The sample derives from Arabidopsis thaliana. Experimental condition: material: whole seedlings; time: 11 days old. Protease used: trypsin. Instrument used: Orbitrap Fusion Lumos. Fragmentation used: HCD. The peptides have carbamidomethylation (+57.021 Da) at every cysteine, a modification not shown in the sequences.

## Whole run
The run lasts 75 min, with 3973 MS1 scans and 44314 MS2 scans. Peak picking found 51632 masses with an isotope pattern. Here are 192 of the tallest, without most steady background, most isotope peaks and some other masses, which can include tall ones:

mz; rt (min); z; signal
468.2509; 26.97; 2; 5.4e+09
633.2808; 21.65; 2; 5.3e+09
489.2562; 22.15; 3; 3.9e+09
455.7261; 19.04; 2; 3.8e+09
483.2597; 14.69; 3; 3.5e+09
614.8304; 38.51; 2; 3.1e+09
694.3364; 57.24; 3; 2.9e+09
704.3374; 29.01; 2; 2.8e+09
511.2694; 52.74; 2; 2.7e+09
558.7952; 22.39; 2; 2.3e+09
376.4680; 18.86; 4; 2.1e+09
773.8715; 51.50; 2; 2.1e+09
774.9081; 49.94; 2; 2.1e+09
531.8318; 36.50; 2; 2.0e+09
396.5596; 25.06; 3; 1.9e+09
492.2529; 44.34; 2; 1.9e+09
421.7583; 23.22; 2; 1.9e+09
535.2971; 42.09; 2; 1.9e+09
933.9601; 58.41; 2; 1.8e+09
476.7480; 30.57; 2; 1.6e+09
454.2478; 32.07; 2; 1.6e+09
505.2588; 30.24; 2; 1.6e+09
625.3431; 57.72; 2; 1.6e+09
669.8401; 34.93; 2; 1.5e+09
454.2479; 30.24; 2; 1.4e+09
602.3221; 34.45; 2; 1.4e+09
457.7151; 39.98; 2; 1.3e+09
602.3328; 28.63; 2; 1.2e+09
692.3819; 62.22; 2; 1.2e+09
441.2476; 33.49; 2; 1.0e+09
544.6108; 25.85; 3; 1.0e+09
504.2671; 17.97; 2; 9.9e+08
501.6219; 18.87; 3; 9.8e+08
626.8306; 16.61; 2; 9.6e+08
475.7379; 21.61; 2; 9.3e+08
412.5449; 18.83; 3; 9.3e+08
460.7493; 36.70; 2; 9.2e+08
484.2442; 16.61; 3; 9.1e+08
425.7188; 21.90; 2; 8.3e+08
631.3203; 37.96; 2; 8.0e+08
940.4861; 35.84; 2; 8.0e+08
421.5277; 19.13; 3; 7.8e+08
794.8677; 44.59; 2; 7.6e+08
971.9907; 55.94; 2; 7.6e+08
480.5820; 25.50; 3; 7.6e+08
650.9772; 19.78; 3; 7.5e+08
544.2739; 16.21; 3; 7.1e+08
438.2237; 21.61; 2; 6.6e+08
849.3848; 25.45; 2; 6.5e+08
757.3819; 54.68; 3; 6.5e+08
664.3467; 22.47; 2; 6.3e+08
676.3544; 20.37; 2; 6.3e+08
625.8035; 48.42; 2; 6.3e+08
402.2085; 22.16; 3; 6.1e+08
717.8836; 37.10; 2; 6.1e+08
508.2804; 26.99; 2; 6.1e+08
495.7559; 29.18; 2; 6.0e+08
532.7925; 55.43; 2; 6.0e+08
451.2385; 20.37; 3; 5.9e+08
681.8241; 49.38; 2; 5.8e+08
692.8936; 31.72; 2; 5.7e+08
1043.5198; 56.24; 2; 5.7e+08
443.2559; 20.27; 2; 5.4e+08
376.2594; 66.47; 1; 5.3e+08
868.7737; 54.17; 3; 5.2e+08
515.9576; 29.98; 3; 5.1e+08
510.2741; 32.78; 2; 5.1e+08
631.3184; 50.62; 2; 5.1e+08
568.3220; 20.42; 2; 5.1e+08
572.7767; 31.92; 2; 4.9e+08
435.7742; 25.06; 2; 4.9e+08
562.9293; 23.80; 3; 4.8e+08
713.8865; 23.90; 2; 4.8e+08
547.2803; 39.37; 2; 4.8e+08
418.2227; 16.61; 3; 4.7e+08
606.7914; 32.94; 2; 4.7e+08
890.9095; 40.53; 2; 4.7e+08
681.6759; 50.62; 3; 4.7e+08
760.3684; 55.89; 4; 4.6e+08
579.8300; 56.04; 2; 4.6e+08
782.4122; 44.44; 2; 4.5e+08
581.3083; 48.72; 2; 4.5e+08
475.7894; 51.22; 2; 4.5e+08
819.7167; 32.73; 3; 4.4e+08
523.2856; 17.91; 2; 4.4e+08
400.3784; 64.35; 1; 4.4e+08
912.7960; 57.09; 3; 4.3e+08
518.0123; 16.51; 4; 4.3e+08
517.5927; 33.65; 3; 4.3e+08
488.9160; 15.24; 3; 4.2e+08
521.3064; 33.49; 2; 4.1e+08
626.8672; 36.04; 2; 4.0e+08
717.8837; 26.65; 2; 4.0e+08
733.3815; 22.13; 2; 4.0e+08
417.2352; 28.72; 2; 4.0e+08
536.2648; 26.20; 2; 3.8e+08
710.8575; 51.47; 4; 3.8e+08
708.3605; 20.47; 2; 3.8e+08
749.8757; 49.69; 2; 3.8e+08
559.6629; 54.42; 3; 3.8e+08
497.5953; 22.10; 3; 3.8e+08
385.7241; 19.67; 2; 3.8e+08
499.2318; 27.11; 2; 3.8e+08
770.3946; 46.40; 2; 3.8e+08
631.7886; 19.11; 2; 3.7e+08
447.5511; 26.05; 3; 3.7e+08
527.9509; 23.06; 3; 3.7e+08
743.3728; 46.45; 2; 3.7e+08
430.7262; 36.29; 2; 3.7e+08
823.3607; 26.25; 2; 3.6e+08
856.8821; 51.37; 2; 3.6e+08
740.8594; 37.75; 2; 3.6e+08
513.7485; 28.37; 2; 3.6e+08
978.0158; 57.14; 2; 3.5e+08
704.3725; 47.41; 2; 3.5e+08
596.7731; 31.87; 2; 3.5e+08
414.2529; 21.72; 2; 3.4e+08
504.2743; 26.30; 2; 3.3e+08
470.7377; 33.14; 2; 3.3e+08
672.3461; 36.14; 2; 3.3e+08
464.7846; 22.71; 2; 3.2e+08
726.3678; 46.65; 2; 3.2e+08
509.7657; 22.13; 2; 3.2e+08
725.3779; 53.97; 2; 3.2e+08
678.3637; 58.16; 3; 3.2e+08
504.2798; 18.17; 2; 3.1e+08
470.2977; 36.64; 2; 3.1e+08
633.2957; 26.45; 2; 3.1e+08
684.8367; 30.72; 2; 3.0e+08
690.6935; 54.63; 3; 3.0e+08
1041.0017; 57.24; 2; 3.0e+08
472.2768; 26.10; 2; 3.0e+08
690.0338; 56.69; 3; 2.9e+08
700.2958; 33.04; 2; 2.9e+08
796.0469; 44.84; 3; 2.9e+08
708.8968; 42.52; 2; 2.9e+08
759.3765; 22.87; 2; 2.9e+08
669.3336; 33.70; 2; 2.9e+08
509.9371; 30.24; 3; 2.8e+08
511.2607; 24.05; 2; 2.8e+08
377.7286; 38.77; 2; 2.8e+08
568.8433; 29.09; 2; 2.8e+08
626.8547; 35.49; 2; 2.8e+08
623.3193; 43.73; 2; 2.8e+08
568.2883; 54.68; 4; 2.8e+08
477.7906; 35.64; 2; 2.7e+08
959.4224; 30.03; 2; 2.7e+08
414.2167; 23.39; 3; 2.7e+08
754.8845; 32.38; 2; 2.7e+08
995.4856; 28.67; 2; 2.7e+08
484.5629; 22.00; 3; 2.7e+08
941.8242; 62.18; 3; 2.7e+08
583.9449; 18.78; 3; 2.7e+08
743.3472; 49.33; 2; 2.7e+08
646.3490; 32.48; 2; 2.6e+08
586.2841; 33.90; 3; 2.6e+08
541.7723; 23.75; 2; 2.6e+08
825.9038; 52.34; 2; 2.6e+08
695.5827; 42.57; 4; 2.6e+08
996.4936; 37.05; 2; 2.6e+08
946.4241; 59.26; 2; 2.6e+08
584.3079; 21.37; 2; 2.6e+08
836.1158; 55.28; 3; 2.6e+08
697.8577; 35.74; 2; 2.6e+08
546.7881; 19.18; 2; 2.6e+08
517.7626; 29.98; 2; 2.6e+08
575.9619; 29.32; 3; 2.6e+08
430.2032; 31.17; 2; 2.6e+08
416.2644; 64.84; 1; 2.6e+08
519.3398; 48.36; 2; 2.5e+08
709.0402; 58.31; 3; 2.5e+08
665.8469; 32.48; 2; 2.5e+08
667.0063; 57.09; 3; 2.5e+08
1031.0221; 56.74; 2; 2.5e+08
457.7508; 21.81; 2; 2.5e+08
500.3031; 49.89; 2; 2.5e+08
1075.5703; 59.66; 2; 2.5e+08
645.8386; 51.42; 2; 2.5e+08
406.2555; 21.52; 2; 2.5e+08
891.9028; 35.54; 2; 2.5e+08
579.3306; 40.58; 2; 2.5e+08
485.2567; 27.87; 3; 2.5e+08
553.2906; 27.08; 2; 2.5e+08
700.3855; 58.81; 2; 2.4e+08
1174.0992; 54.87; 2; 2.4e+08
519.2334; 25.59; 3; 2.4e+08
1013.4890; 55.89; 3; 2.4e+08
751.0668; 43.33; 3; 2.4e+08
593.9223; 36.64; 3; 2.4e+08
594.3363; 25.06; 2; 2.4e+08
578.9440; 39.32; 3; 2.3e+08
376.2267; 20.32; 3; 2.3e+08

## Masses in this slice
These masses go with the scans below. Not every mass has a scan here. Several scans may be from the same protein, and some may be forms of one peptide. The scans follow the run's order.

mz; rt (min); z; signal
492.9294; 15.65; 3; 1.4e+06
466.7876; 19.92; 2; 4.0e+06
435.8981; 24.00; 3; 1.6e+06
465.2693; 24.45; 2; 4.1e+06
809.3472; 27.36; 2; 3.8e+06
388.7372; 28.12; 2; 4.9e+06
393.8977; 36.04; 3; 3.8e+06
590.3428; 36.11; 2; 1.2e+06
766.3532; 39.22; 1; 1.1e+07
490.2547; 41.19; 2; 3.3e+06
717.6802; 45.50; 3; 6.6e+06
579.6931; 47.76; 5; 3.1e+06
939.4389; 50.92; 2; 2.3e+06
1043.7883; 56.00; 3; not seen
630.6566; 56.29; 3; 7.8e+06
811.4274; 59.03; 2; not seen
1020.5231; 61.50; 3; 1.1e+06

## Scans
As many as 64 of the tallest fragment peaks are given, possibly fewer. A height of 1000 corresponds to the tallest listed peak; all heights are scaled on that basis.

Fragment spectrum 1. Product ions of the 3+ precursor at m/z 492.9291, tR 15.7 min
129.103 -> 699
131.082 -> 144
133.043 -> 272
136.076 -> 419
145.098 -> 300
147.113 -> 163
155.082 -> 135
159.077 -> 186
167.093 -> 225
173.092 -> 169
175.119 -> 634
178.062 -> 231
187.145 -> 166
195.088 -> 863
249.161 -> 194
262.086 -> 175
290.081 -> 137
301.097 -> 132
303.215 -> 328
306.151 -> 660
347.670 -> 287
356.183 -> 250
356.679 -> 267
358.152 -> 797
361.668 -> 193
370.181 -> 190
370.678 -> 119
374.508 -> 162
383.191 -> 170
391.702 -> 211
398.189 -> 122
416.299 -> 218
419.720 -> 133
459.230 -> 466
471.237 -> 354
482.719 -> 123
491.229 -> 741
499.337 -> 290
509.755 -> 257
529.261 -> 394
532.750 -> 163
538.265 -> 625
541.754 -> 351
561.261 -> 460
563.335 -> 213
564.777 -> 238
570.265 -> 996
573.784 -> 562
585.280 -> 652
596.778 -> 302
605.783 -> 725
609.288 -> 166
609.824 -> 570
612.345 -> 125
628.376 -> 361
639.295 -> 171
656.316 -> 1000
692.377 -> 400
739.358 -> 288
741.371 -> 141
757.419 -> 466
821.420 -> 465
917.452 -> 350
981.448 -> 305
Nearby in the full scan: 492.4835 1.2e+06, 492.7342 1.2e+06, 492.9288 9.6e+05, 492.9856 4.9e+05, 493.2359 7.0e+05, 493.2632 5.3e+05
Peak assignments: -
Best candidate: unknown
Part of the spectrum fits: GHYLNATAGTCEEM[Oxidation]IKR, charge 4, m/z 492.48; its peaks: y1 (175.119), b2 (195.088), y2 (303.215), b3 (358.152), y3 (416.299), b4 (471.237), y4 (563.335), b5 (585.280), b6 (656.316), y5 (692.377), y6 (821.420), y7 (981.448)

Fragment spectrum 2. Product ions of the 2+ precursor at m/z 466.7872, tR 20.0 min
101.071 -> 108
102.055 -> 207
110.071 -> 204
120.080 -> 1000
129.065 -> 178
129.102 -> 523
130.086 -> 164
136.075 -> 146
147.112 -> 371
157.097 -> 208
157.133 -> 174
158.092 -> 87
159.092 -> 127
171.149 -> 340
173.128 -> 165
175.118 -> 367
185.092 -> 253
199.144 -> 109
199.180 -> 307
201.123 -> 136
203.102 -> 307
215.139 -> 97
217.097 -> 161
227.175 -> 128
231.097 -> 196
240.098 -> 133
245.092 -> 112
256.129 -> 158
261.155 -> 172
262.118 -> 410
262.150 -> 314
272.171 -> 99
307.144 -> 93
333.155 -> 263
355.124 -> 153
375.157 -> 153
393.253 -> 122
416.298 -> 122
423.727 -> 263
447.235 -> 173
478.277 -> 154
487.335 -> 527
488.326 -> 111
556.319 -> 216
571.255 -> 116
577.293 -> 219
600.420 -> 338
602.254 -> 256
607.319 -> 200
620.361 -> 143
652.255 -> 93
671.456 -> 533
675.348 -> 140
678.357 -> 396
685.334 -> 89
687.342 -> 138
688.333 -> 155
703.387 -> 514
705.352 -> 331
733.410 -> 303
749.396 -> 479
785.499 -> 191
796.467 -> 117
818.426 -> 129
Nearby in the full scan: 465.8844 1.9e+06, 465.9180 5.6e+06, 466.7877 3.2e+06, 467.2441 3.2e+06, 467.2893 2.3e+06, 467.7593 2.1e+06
Peak assignments: y1 (175.118), y3 (416.298), y4 (487.335), y5 (600.420), y6 (671.456), y7 (785.499), y7(2+) (393.253), b2 (262.118), b3 (333.155), y1-17 (158.092), b2-17 (245.092), immonium F (120.080)
Best candidate: FNALAIKR
Estimated probability: 99%
From: Small ribosomal subunit protein uS13c (RPS13, P42732)

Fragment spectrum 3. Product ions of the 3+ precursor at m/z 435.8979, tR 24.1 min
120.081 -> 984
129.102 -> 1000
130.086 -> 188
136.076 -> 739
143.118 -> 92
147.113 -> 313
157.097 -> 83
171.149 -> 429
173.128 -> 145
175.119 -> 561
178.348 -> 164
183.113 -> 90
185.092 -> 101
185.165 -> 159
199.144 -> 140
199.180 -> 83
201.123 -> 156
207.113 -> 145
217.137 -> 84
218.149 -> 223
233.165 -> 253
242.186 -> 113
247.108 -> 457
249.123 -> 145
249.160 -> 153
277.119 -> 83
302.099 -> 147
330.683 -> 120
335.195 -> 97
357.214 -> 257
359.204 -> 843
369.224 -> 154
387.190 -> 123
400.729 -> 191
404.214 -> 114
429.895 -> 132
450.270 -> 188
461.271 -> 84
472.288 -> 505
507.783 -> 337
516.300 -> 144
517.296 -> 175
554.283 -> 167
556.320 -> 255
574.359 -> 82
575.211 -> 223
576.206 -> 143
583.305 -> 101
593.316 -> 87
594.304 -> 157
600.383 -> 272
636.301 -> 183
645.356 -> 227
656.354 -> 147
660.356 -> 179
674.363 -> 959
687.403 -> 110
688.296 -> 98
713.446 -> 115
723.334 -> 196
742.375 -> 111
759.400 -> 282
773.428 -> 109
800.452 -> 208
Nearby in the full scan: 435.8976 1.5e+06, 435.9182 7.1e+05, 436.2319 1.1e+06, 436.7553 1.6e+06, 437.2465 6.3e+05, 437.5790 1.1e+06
Peak assignments: -
Best candidate: unknown

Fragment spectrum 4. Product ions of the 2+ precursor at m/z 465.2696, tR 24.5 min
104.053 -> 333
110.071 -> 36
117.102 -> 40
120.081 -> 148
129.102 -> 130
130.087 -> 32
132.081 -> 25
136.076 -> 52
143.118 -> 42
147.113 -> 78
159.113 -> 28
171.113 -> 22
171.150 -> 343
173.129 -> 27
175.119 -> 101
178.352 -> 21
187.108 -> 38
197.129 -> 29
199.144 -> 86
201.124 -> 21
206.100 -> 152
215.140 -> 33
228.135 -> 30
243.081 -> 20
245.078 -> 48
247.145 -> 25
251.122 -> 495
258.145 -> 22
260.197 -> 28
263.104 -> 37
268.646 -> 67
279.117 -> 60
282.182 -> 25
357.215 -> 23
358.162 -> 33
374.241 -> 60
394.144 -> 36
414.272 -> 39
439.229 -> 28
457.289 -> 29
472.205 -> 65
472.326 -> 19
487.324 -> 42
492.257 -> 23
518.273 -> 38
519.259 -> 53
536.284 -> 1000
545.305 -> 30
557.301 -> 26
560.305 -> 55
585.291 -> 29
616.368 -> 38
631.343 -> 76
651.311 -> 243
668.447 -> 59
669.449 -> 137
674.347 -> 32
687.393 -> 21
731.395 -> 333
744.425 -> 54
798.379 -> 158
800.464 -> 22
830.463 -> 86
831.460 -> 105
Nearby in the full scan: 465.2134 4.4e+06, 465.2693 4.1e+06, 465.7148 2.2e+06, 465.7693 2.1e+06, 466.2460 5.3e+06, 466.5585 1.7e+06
Peak assignments: y1 (147.113), y2 (260.197), y3 (374.241), y4 (487.324), y5 (616.368), y6 (731.395), y7 (830.463), b2 (199.144), y1-18 (129.102), y1-17 (130.087), y3-17 (357.215), a2 (171.150), int DEI (358.162), int DEIN (472.205)
Best candidate: VVDEINLK
Estimated probability: 99%
From: Embryogenesis-like protein (EML, Q9M9H3)
Another precursor seems to contribute: MFDPTYR, charge 2, m/z 465.21; its peaks: y1 (175.119), b2 (279.117), b3 (394.144), y3 (439.229), y4 (536.284), y5 (651.311), y6 (798.379)

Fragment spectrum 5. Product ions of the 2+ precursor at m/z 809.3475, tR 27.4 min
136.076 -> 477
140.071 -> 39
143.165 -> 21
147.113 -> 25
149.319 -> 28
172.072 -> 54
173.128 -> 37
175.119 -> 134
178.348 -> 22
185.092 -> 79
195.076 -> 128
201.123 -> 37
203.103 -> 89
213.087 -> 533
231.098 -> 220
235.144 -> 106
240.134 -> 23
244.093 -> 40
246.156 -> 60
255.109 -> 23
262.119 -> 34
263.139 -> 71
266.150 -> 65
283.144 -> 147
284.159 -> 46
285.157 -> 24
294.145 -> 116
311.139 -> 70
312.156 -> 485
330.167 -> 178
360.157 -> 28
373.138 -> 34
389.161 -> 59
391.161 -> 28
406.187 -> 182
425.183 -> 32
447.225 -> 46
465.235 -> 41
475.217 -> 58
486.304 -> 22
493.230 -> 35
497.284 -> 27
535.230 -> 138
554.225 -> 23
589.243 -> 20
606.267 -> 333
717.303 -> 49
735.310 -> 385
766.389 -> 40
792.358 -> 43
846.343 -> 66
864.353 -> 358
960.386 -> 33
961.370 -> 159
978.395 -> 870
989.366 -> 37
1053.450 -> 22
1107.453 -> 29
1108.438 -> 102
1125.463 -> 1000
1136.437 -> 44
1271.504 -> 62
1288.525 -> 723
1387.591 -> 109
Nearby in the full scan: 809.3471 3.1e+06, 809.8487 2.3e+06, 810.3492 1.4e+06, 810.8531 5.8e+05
Peak assignments: y1 (175.119), y2 (246.156), y3 (406.187), y4 (535.230), y5 (606.267), y6 (735.310), y7 (864.353), y8 (978.395), y9 (1125.463), y10 (1288.525), y11 (1387.591), b2 (231.098), b3 (330.167), b4 (493.230), y3-17 (389.161), y5-17 (589.243), y6-18 (717.303), y7-18 (846.343), y8-18 (960.386), y8-17 (961.370), y9-18 (1107.453), y9-17 (1108.438), y9-18(2+) (554.225), y10-17 (1271.504), b2-18 (213.087), b3-18 (312.156), b4-18 (475.217), a2 (203.103), a4 (465.235), int TV-28 (173.128), int TV (201.123), int VY-28 (235.144), int NE (244.093), int FN (262.119), int VY (263.139), int YF-28 (283.144), int YF (311.139), int NEE (373.138), int FNE (391.161), int YFN (425.183), immonium Y (136.076)
Best candidate: ETVYFNEEAECAR
Estimated probability: 99%
From: Embryogenesis-like protein (EML, Q9M9H3)

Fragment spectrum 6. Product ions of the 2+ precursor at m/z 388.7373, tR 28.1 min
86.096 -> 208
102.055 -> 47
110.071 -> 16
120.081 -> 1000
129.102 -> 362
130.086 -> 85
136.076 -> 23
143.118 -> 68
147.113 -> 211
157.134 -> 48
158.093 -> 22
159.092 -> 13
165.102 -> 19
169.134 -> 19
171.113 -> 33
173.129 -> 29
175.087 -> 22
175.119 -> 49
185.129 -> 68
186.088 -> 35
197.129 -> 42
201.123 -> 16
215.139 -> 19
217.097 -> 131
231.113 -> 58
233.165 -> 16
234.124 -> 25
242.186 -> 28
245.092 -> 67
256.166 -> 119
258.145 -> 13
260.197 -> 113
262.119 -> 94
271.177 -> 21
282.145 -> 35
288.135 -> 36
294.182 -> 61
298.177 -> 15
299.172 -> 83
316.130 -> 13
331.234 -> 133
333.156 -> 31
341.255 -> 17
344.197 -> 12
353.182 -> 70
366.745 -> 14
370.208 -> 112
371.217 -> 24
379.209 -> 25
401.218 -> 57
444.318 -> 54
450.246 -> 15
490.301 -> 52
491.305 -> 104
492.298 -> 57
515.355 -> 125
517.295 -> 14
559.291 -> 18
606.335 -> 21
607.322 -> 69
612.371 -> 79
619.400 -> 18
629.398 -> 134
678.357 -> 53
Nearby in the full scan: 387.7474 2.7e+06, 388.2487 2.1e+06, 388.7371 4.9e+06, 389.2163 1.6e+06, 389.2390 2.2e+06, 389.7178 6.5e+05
Relative to scan 2, this peptide measures about 156.10 Da lighter. Shared peaks include that scan's b2 and b3. Shifted by that mass: that scan's y3 to 260.197 (y2 here), y4 to 331.234 (y3 here), y5 to 444.318 (y4 here), y6 to 515.355 (y5 here), y7 to 629.398 (y6 here).
Peak assignments: y1 (147.113), y2 (260.197), y3 (331.234), y4 (444.318), y5 (515.355), y6 (629.398), b2 (262.119), b3 (333.156), y1-18 (129.102), y1-17 (130.086), y2-18 (242.186), y6-17 (612.371), b2-17 (245.092), b3-17 (316.130), a2 (234.124), int AL-28 (157.134), int NA-28 (158.093), int AL (185.129), int NA (186.088), int ALA (256.166), int NAL (299.172), int NALA (370.208), immonium L/I (86.096), immonium F (120.081)
Best candidate: FNALAIK
Estimated probability: 98%
From: Small ribosomal subunit protein uS13c (RPS13, P42732)

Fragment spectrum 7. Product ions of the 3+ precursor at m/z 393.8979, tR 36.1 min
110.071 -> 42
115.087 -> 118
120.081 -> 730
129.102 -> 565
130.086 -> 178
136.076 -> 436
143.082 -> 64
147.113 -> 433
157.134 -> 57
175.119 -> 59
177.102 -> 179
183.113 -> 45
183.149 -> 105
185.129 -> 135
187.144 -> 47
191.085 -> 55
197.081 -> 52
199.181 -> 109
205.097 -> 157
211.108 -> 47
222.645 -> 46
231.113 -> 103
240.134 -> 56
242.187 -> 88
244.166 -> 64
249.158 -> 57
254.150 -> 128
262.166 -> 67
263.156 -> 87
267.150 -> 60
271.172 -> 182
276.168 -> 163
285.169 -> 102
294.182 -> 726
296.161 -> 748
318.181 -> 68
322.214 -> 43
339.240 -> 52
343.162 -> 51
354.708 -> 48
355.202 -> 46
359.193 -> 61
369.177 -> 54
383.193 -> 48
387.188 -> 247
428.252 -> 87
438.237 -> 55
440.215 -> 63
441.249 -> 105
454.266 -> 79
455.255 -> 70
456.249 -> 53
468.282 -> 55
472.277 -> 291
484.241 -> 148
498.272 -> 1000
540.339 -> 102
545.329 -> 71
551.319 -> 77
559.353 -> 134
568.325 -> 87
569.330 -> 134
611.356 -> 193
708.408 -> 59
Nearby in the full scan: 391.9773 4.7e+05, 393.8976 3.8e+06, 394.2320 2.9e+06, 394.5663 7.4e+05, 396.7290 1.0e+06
Peak assignments: y1 (147.113), y2 (294.182), y3 (441.249), y4 (498.272), y5 (611.356), y6 (708.408), y6(2+) (354.708), b2 (242.187), b4 (472.277), b5 (569.330), b5(2+) (285.169), y1-18 (129.102), y1-17 (130.086), b4-18 (454.266), b4-17 (455.255), b5-18 (551.319), int GF-28 (177.102), int GF (205.097), int LGF (318.181), int KET (359.193), int KETP (456.249), immonium F (120.081)
Best candidate: LKETPLGFFK
Estimated probability: 99%
From: Ureidoglycolate hydrolase (At2g35810, A0A654EZ82)

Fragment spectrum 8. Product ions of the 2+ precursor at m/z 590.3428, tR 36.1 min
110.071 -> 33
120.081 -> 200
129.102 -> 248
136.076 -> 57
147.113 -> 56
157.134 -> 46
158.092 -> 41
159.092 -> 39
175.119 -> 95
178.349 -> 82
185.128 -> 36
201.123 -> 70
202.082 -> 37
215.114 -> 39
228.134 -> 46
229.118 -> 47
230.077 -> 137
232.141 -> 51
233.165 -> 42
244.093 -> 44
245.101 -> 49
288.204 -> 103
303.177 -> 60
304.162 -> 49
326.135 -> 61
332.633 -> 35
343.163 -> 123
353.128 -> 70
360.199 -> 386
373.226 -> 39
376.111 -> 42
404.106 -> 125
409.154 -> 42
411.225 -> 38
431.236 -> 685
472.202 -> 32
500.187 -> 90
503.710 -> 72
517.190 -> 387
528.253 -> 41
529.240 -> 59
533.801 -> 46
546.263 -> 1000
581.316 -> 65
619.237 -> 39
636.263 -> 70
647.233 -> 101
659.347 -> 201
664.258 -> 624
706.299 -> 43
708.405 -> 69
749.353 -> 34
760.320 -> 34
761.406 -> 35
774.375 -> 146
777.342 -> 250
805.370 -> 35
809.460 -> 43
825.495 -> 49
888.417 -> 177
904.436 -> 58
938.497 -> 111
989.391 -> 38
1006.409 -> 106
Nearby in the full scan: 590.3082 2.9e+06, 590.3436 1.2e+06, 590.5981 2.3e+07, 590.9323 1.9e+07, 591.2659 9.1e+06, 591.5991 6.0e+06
Peak assignments: y1 (147.113), y6 (708.405), y7 (809.460), y8 (938.497), y9(2+) (533.801), y1-18 (129.102), immonium F (120.081)
Best candidate: LKETPLGFFK
Estimated probability: 90%
From: Ureidoglycolate hydrolase (At2g35810, A0A654EZ82)

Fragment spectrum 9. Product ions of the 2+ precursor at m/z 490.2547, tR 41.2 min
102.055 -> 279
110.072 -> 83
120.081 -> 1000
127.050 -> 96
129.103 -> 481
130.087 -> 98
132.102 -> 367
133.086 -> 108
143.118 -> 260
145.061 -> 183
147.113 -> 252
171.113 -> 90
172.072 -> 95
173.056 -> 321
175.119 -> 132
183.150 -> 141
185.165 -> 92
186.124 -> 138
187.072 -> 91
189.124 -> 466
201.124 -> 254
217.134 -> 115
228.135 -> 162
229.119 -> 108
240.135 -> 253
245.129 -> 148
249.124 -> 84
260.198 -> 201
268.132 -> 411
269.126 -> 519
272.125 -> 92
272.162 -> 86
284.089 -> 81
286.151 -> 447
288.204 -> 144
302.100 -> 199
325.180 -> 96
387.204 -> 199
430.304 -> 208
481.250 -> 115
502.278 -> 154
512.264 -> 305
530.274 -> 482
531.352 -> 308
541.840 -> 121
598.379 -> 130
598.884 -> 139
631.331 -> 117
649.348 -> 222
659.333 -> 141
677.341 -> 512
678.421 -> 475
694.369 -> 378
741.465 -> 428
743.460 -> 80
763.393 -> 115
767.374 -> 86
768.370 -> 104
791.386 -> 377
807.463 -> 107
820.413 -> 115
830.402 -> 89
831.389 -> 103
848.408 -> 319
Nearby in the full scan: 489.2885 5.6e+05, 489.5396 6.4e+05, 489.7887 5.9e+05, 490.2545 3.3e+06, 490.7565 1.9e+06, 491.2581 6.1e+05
Peak assignments: -
Best candidate: no peptide assigned

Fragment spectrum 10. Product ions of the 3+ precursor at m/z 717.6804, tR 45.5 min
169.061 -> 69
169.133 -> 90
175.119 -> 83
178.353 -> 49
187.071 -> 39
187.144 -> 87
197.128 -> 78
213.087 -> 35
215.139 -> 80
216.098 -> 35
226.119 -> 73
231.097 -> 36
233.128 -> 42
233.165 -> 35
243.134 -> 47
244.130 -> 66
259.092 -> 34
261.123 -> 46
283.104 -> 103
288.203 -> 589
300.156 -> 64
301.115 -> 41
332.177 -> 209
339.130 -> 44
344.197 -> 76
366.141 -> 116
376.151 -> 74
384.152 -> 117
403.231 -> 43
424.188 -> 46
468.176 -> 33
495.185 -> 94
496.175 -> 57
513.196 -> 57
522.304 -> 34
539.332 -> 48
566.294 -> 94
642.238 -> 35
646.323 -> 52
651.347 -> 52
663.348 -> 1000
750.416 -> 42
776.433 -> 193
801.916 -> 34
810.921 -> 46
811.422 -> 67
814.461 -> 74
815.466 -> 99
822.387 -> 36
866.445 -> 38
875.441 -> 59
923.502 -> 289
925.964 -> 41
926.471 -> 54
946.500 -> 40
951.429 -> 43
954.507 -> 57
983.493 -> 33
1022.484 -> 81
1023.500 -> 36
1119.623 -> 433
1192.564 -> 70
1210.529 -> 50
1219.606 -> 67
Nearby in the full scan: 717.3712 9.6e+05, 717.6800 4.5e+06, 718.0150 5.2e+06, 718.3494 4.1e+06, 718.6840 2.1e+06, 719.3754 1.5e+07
Peak assignments: y1 (175.119), y2 (288.203), y3 (403.231), y4 (566.294), y5 (663.348), y5(2+) (332.177), y6 (776.433), y7 (923.502), y9 (1119.623), y13(2+) (810.921), y14(2+) (875.441), y15(2+) (925.964), b2 (187.071), b3 (301.115), y5-17 (646.323), y13-18(2+) (801.916), b2-18 (169.061), b3-18 (283.104), b4-18 (384.152), b5-18 (513.196), b6-18 (642.238), b11-18 (1210.529), int PV-28 (169.133), int PV (197.128), int TE-18 (213.087), int NT (216.098), int TE (231.097), int PY-28 (233.128), int DK (244.130), int EE (259.092), int PY (261.123), int PVF (344.197), int PYD (376.151), y13(2+) M+1 (811.422), y15(2+) M+1 (926.471)
Best candidate: EGNTEEEDKPVFLPYDLR
Estimated probability: 99%
From: Expressed protein (At2g44640, O80503)

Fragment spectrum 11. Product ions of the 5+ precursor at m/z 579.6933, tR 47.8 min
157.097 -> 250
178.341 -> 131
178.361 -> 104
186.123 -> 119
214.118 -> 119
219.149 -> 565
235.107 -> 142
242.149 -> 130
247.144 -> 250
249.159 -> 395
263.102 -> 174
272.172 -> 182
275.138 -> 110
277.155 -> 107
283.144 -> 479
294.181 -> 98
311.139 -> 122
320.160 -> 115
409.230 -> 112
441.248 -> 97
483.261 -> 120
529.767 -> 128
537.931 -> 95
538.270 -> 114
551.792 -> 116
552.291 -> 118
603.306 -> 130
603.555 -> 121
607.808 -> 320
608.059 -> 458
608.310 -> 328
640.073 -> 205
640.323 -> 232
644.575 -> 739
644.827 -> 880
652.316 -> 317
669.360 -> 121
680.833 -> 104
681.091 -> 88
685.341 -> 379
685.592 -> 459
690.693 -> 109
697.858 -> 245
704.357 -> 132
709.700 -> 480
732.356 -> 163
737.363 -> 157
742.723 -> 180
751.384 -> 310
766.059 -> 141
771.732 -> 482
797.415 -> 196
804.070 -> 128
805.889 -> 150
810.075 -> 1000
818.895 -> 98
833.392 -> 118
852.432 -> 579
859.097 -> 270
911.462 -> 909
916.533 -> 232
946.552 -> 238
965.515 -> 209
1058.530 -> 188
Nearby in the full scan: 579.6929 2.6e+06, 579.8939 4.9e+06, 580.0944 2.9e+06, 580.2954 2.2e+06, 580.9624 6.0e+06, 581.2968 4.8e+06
Peak assignments: -
Best candidate: no reliable match

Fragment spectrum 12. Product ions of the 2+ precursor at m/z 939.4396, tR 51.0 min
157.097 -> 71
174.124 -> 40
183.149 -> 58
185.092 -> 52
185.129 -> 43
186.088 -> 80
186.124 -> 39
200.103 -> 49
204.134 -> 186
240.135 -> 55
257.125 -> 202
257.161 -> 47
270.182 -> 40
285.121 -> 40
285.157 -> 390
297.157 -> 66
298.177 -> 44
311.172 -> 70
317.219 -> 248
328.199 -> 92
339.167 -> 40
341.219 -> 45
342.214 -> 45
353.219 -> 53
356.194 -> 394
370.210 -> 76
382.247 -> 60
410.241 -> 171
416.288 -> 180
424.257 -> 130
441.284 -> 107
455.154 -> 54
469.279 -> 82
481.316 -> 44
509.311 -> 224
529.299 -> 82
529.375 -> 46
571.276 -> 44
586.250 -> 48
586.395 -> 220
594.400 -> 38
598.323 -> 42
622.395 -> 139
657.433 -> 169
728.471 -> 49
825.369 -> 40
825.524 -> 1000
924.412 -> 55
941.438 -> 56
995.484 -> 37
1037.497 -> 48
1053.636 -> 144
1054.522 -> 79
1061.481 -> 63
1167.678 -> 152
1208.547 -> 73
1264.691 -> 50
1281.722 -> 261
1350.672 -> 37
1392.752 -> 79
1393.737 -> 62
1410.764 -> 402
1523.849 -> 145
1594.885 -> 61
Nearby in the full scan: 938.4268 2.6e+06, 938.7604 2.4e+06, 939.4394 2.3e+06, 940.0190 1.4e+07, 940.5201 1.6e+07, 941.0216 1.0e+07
Peak assignments: y9 (1061.481), y10 (1208.547), b2 (185.092), b3 (298.177), b6 (571.276), y2-18 (257.161), a2 (157.097), a3 (270.182)
Best candidate: SPISADVFGSACYTFQK
Estimated probability: 90%
From: Expressed protein (At2g44640, O80503)
Another precursor seems to contribute: VGQAIENNDLPAAGLVLGK, charge 2, m/z 940.02; its peaks: y2 (204.134), b3 (285.157), y3 (317.219), b4 (356.194), y4 (416.288), b5 (469.279), y5 (529.375), y6 (586.395), b6 (598.323), y7 (657.433), y8 (728.471), y9 (825.524), b9 (941.438), y11 (1053.636), b10 (1054.522), y12 (1167.678), y13 (1281.722), b14 (1350.672), y14 (1410.764), y15 (1523.849), y16 (1594.885)

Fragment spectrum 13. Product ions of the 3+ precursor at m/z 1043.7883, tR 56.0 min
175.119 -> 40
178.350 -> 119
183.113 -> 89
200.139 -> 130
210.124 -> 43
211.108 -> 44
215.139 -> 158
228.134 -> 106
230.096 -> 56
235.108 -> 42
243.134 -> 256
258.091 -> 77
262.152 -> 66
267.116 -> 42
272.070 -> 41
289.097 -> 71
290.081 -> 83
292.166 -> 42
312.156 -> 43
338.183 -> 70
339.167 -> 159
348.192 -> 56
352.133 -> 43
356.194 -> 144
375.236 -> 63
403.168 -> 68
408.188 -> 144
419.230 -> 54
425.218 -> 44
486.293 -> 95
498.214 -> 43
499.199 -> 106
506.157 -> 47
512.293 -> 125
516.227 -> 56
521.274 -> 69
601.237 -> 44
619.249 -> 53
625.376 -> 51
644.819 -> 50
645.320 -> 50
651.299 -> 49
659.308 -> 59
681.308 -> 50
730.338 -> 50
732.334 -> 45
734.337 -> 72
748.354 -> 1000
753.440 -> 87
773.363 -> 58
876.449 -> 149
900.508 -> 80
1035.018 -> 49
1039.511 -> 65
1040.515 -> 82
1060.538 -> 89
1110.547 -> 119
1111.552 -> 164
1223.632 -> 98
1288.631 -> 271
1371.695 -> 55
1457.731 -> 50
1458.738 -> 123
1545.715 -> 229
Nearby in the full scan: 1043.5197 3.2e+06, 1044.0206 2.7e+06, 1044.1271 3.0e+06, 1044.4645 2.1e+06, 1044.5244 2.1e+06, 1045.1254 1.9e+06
Peak assignments: y1 (175.119), y2 (262.152), y3 (375.236), y4 (512.293), y5 (625.376), y7 (753.440), y8 (900.508), y9 (1060.538), y11 (1288.631), y11(2+) (644.819), y13 (1545.715), y13(2+) (773.363), b2 (243.134), a2 (215.139), int HLS (338.183), int IYA (348.192), int CEI (403.168), int SECE (506.157), y11(2+) M+1 (645.320)
Best candidate: IELSECEIYASCEPCPMCFGAIHLSR
Estimated probability: 90%
From: Guanosine deaminase (GSDA, Q94BU8)
Another precursor seems to contribute: QVQCISFIAYKPPSFTEA, charge 2, m/z 1043.52; its peaks: b2 (228.134), b3 (356.194), b4 (516.227), y6 (651.299), y7 (748.354), y8 (876.449), y9 (1039.511), y10 (1110.547), y11 (1223.632), y13 (1457.731)

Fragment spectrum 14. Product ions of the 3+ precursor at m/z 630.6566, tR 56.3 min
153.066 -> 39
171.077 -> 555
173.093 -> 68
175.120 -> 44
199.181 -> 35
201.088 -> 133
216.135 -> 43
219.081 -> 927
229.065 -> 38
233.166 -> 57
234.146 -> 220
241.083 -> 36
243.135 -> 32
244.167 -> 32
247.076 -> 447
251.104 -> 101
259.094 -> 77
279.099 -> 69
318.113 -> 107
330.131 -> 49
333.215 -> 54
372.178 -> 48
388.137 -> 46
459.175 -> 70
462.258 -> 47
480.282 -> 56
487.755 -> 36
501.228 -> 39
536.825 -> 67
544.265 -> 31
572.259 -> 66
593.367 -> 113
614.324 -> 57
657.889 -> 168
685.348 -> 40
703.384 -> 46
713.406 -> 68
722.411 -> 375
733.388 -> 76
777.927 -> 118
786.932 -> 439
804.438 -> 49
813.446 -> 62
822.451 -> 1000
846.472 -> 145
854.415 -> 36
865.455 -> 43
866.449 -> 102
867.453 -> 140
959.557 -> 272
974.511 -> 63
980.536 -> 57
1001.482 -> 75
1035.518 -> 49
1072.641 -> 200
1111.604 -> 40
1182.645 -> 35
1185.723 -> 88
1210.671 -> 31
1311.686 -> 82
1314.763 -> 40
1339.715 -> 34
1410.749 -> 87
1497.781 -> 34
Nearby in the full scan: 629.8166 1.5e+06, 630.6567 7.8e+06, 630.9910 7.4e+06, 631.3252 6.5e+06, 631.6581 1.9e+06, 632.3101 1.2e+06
Peak assignments: y2 (234.146), y3 (333.215), y4 (462.258), y6 (733.388), y7 (846.472), y8 (959.557), y8(2+) (480.282), y9 (1072.641), y9(2+) (536.825), y10 (1185.723), y10(2+) (593.367), y11 (1314.763), y11(2+) (657.889), y12(2+) (722.411), y13(2+) (786.932), y14(2+) (822.451), b2 (247.076), b3 (318.113), y2-18 (216.135), y12-18(2+) (713.406), y13-18(2+) (777.927), y14-18(2+) (813.446), b2-18 (229.065), a2 (219.081), int AE-28 (173.093), int AE (201.088), int EE-18 (241.083), int EL (243.135), int EE (259.094), int AEE (330.131), int EEL (372.178), int EEE (388.137), int AEEE (459.175)
Best candidate: DMAEEELIILRDEVSK
Estimated probability: 99%
From: Small ribosomal subunit protein uS13c (RPS13, P42732)

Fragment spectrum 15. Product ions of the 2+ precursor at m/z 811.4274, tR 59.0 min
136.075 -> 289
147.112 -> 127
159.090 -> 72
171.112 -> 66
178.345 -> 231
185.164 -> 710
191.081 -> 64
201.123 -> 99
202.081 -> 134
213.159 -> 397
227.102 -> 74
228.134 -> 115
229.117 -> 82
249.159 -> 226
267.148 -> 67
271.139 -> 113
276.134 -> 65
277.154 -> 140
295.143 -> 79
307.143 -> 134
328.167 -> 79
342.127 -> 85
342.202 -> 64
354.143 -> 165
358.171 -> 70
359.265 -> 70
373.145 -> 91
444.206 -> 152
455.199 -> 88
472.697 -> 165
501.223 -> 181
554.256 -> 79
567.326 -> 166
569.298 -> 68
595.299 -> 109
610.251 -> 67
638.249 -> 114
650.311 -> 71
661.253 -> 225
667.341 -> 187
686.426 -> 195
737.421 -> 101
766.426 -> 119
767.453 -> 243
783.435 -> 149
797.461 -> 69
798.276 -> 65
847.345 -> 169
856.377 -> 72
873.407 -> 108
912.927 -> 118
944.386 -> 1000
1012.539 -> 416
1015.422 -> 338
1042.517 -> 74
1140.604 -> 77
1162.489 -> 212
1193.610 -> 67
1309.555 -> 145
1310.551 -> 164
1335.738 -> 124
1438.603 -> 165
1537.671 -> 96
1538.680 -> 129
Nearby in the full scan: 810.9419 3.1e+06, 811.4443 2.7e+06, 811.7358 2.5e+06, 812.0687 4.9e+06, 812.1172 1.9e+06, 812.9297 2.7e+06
Peak assignments: -
Best candidate: unknown

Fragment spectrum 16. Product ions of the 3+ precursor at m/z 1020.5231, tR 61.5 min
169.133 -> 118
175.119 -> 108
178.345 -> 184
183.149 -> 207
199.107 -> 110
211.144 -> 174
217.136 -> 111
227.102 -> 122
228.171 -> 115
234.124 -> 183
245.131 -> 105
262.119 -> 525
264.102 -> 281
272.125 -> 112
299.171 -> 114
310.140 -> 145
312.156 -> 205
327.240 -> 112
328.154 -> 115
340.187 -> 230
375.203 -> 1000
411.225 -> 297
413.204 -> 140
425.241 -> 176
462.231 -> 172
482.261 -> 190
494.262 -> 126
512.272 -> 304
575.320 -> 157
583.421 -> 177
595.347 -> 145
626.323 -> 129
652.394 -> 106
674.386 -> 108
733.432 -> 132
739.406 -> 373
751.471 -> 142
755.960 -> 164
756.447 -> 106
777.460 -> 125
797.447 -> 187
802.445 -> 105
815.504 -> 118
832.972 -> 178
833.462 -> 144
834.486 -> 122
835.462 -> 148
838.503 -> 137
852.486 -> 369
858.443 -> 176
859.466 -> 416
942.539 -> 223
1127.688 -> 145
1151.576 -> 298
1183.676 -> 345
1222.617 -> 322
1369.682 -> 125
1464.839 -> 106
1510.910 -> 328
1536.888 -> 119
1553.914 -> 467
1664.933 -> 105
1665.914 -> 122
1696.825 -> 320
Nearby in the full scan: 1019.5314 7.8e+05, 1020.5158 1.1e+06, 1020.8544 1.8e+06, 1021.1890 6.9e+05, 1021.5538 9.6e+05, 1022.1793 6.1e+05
Peak assignments: y1 (175.119), y4 (462.231), y5 (575.320), y6 (674.386), y7 (802.445), y8 (859.466), y10 (1151.576), y11 (1222.617), y12 (1369.682), y15 (1696.825), b4 (413.204), b5 (512.272), b6 (626.323), b7 (739.406), b8 (852.486), b5-18 (494.262), b8-18 (834.486), b8-17 (835.462), int TPE-18 (310.140), int TPE (328.154), int PIE (340.187), int PIEA (411.225), int PVEV (425.241)
Best candidate: SPVEVNLIPIEATPETFAEYGQVIEASR
Estimated probability: 99%
From: Ureidoglycolate hydrolase (At2g35810, A0A654EZ82)

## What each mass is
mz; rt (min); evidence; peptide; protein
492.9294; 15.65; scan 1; unlabelled; -
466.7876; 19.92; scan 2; FNALAIKR; RPS13
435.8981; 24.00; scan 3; unlabelled; -
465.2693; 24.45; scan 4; VVDEINLK; EML
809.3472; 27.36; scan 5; ETVYFNEEAECAR; EML
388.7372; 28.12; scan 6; FNALAIK; RPS13
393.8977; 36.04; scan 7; LKETPLGFFK; Ureidoglycolate hydrolase (A0A654EZ82)
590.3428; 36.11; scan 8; LKETPLGFFK; Ureidoglycolate hydrolase (A0A654EZ82)
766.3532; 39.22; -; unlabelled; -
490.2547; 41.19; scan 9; unlabelled; -
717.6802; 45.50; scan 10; EGNTEEEDKPVFLPYDLR; Expressed protein (O80503)
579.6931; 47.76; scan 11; unlabelled; -
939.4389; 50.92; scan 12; SPISADVFGSACYTFQK; Expressed protein (O80503)
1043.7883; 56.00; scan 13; IELSECEIYASCEPCPMCFGAIHLSR; GSDA
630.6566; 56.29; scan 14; DMAEEELIILRDEVSK; RPS13
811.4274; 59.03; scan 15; unlabelled; -
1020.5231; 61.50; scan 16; SPVEVNLIPIEATPETFAEYGQVIEASR; Ureidoglycolate hydrolase (A0A654EZ82)

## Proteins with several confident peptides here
- Scans 2, 6 and 14: 3 peptides of Small ribosomal subunit protein uS13c (RPS13, P42732). These scans cover residues 92-107 and 117-124 of its 169 residues.
- Scans 4 and 5: 2 peptides of Embryogenesis-like protein (EML, Q9M9H3). These scans cover residues 97-104 and 120-132 of its 177 residues.
- Scans 7, 8 and 16: 2 peptides of Ureidoglycolate hydrolase (At2g35810, A0A654EZ82). These scans cover residues 18-45 and 71-80 of its 199 residues.
- Scans 10 and 12: 2 peptides of Expressed protein (At2g44640, O80503). These scans cover residues 273-290 and 323-339 of its 451 residues.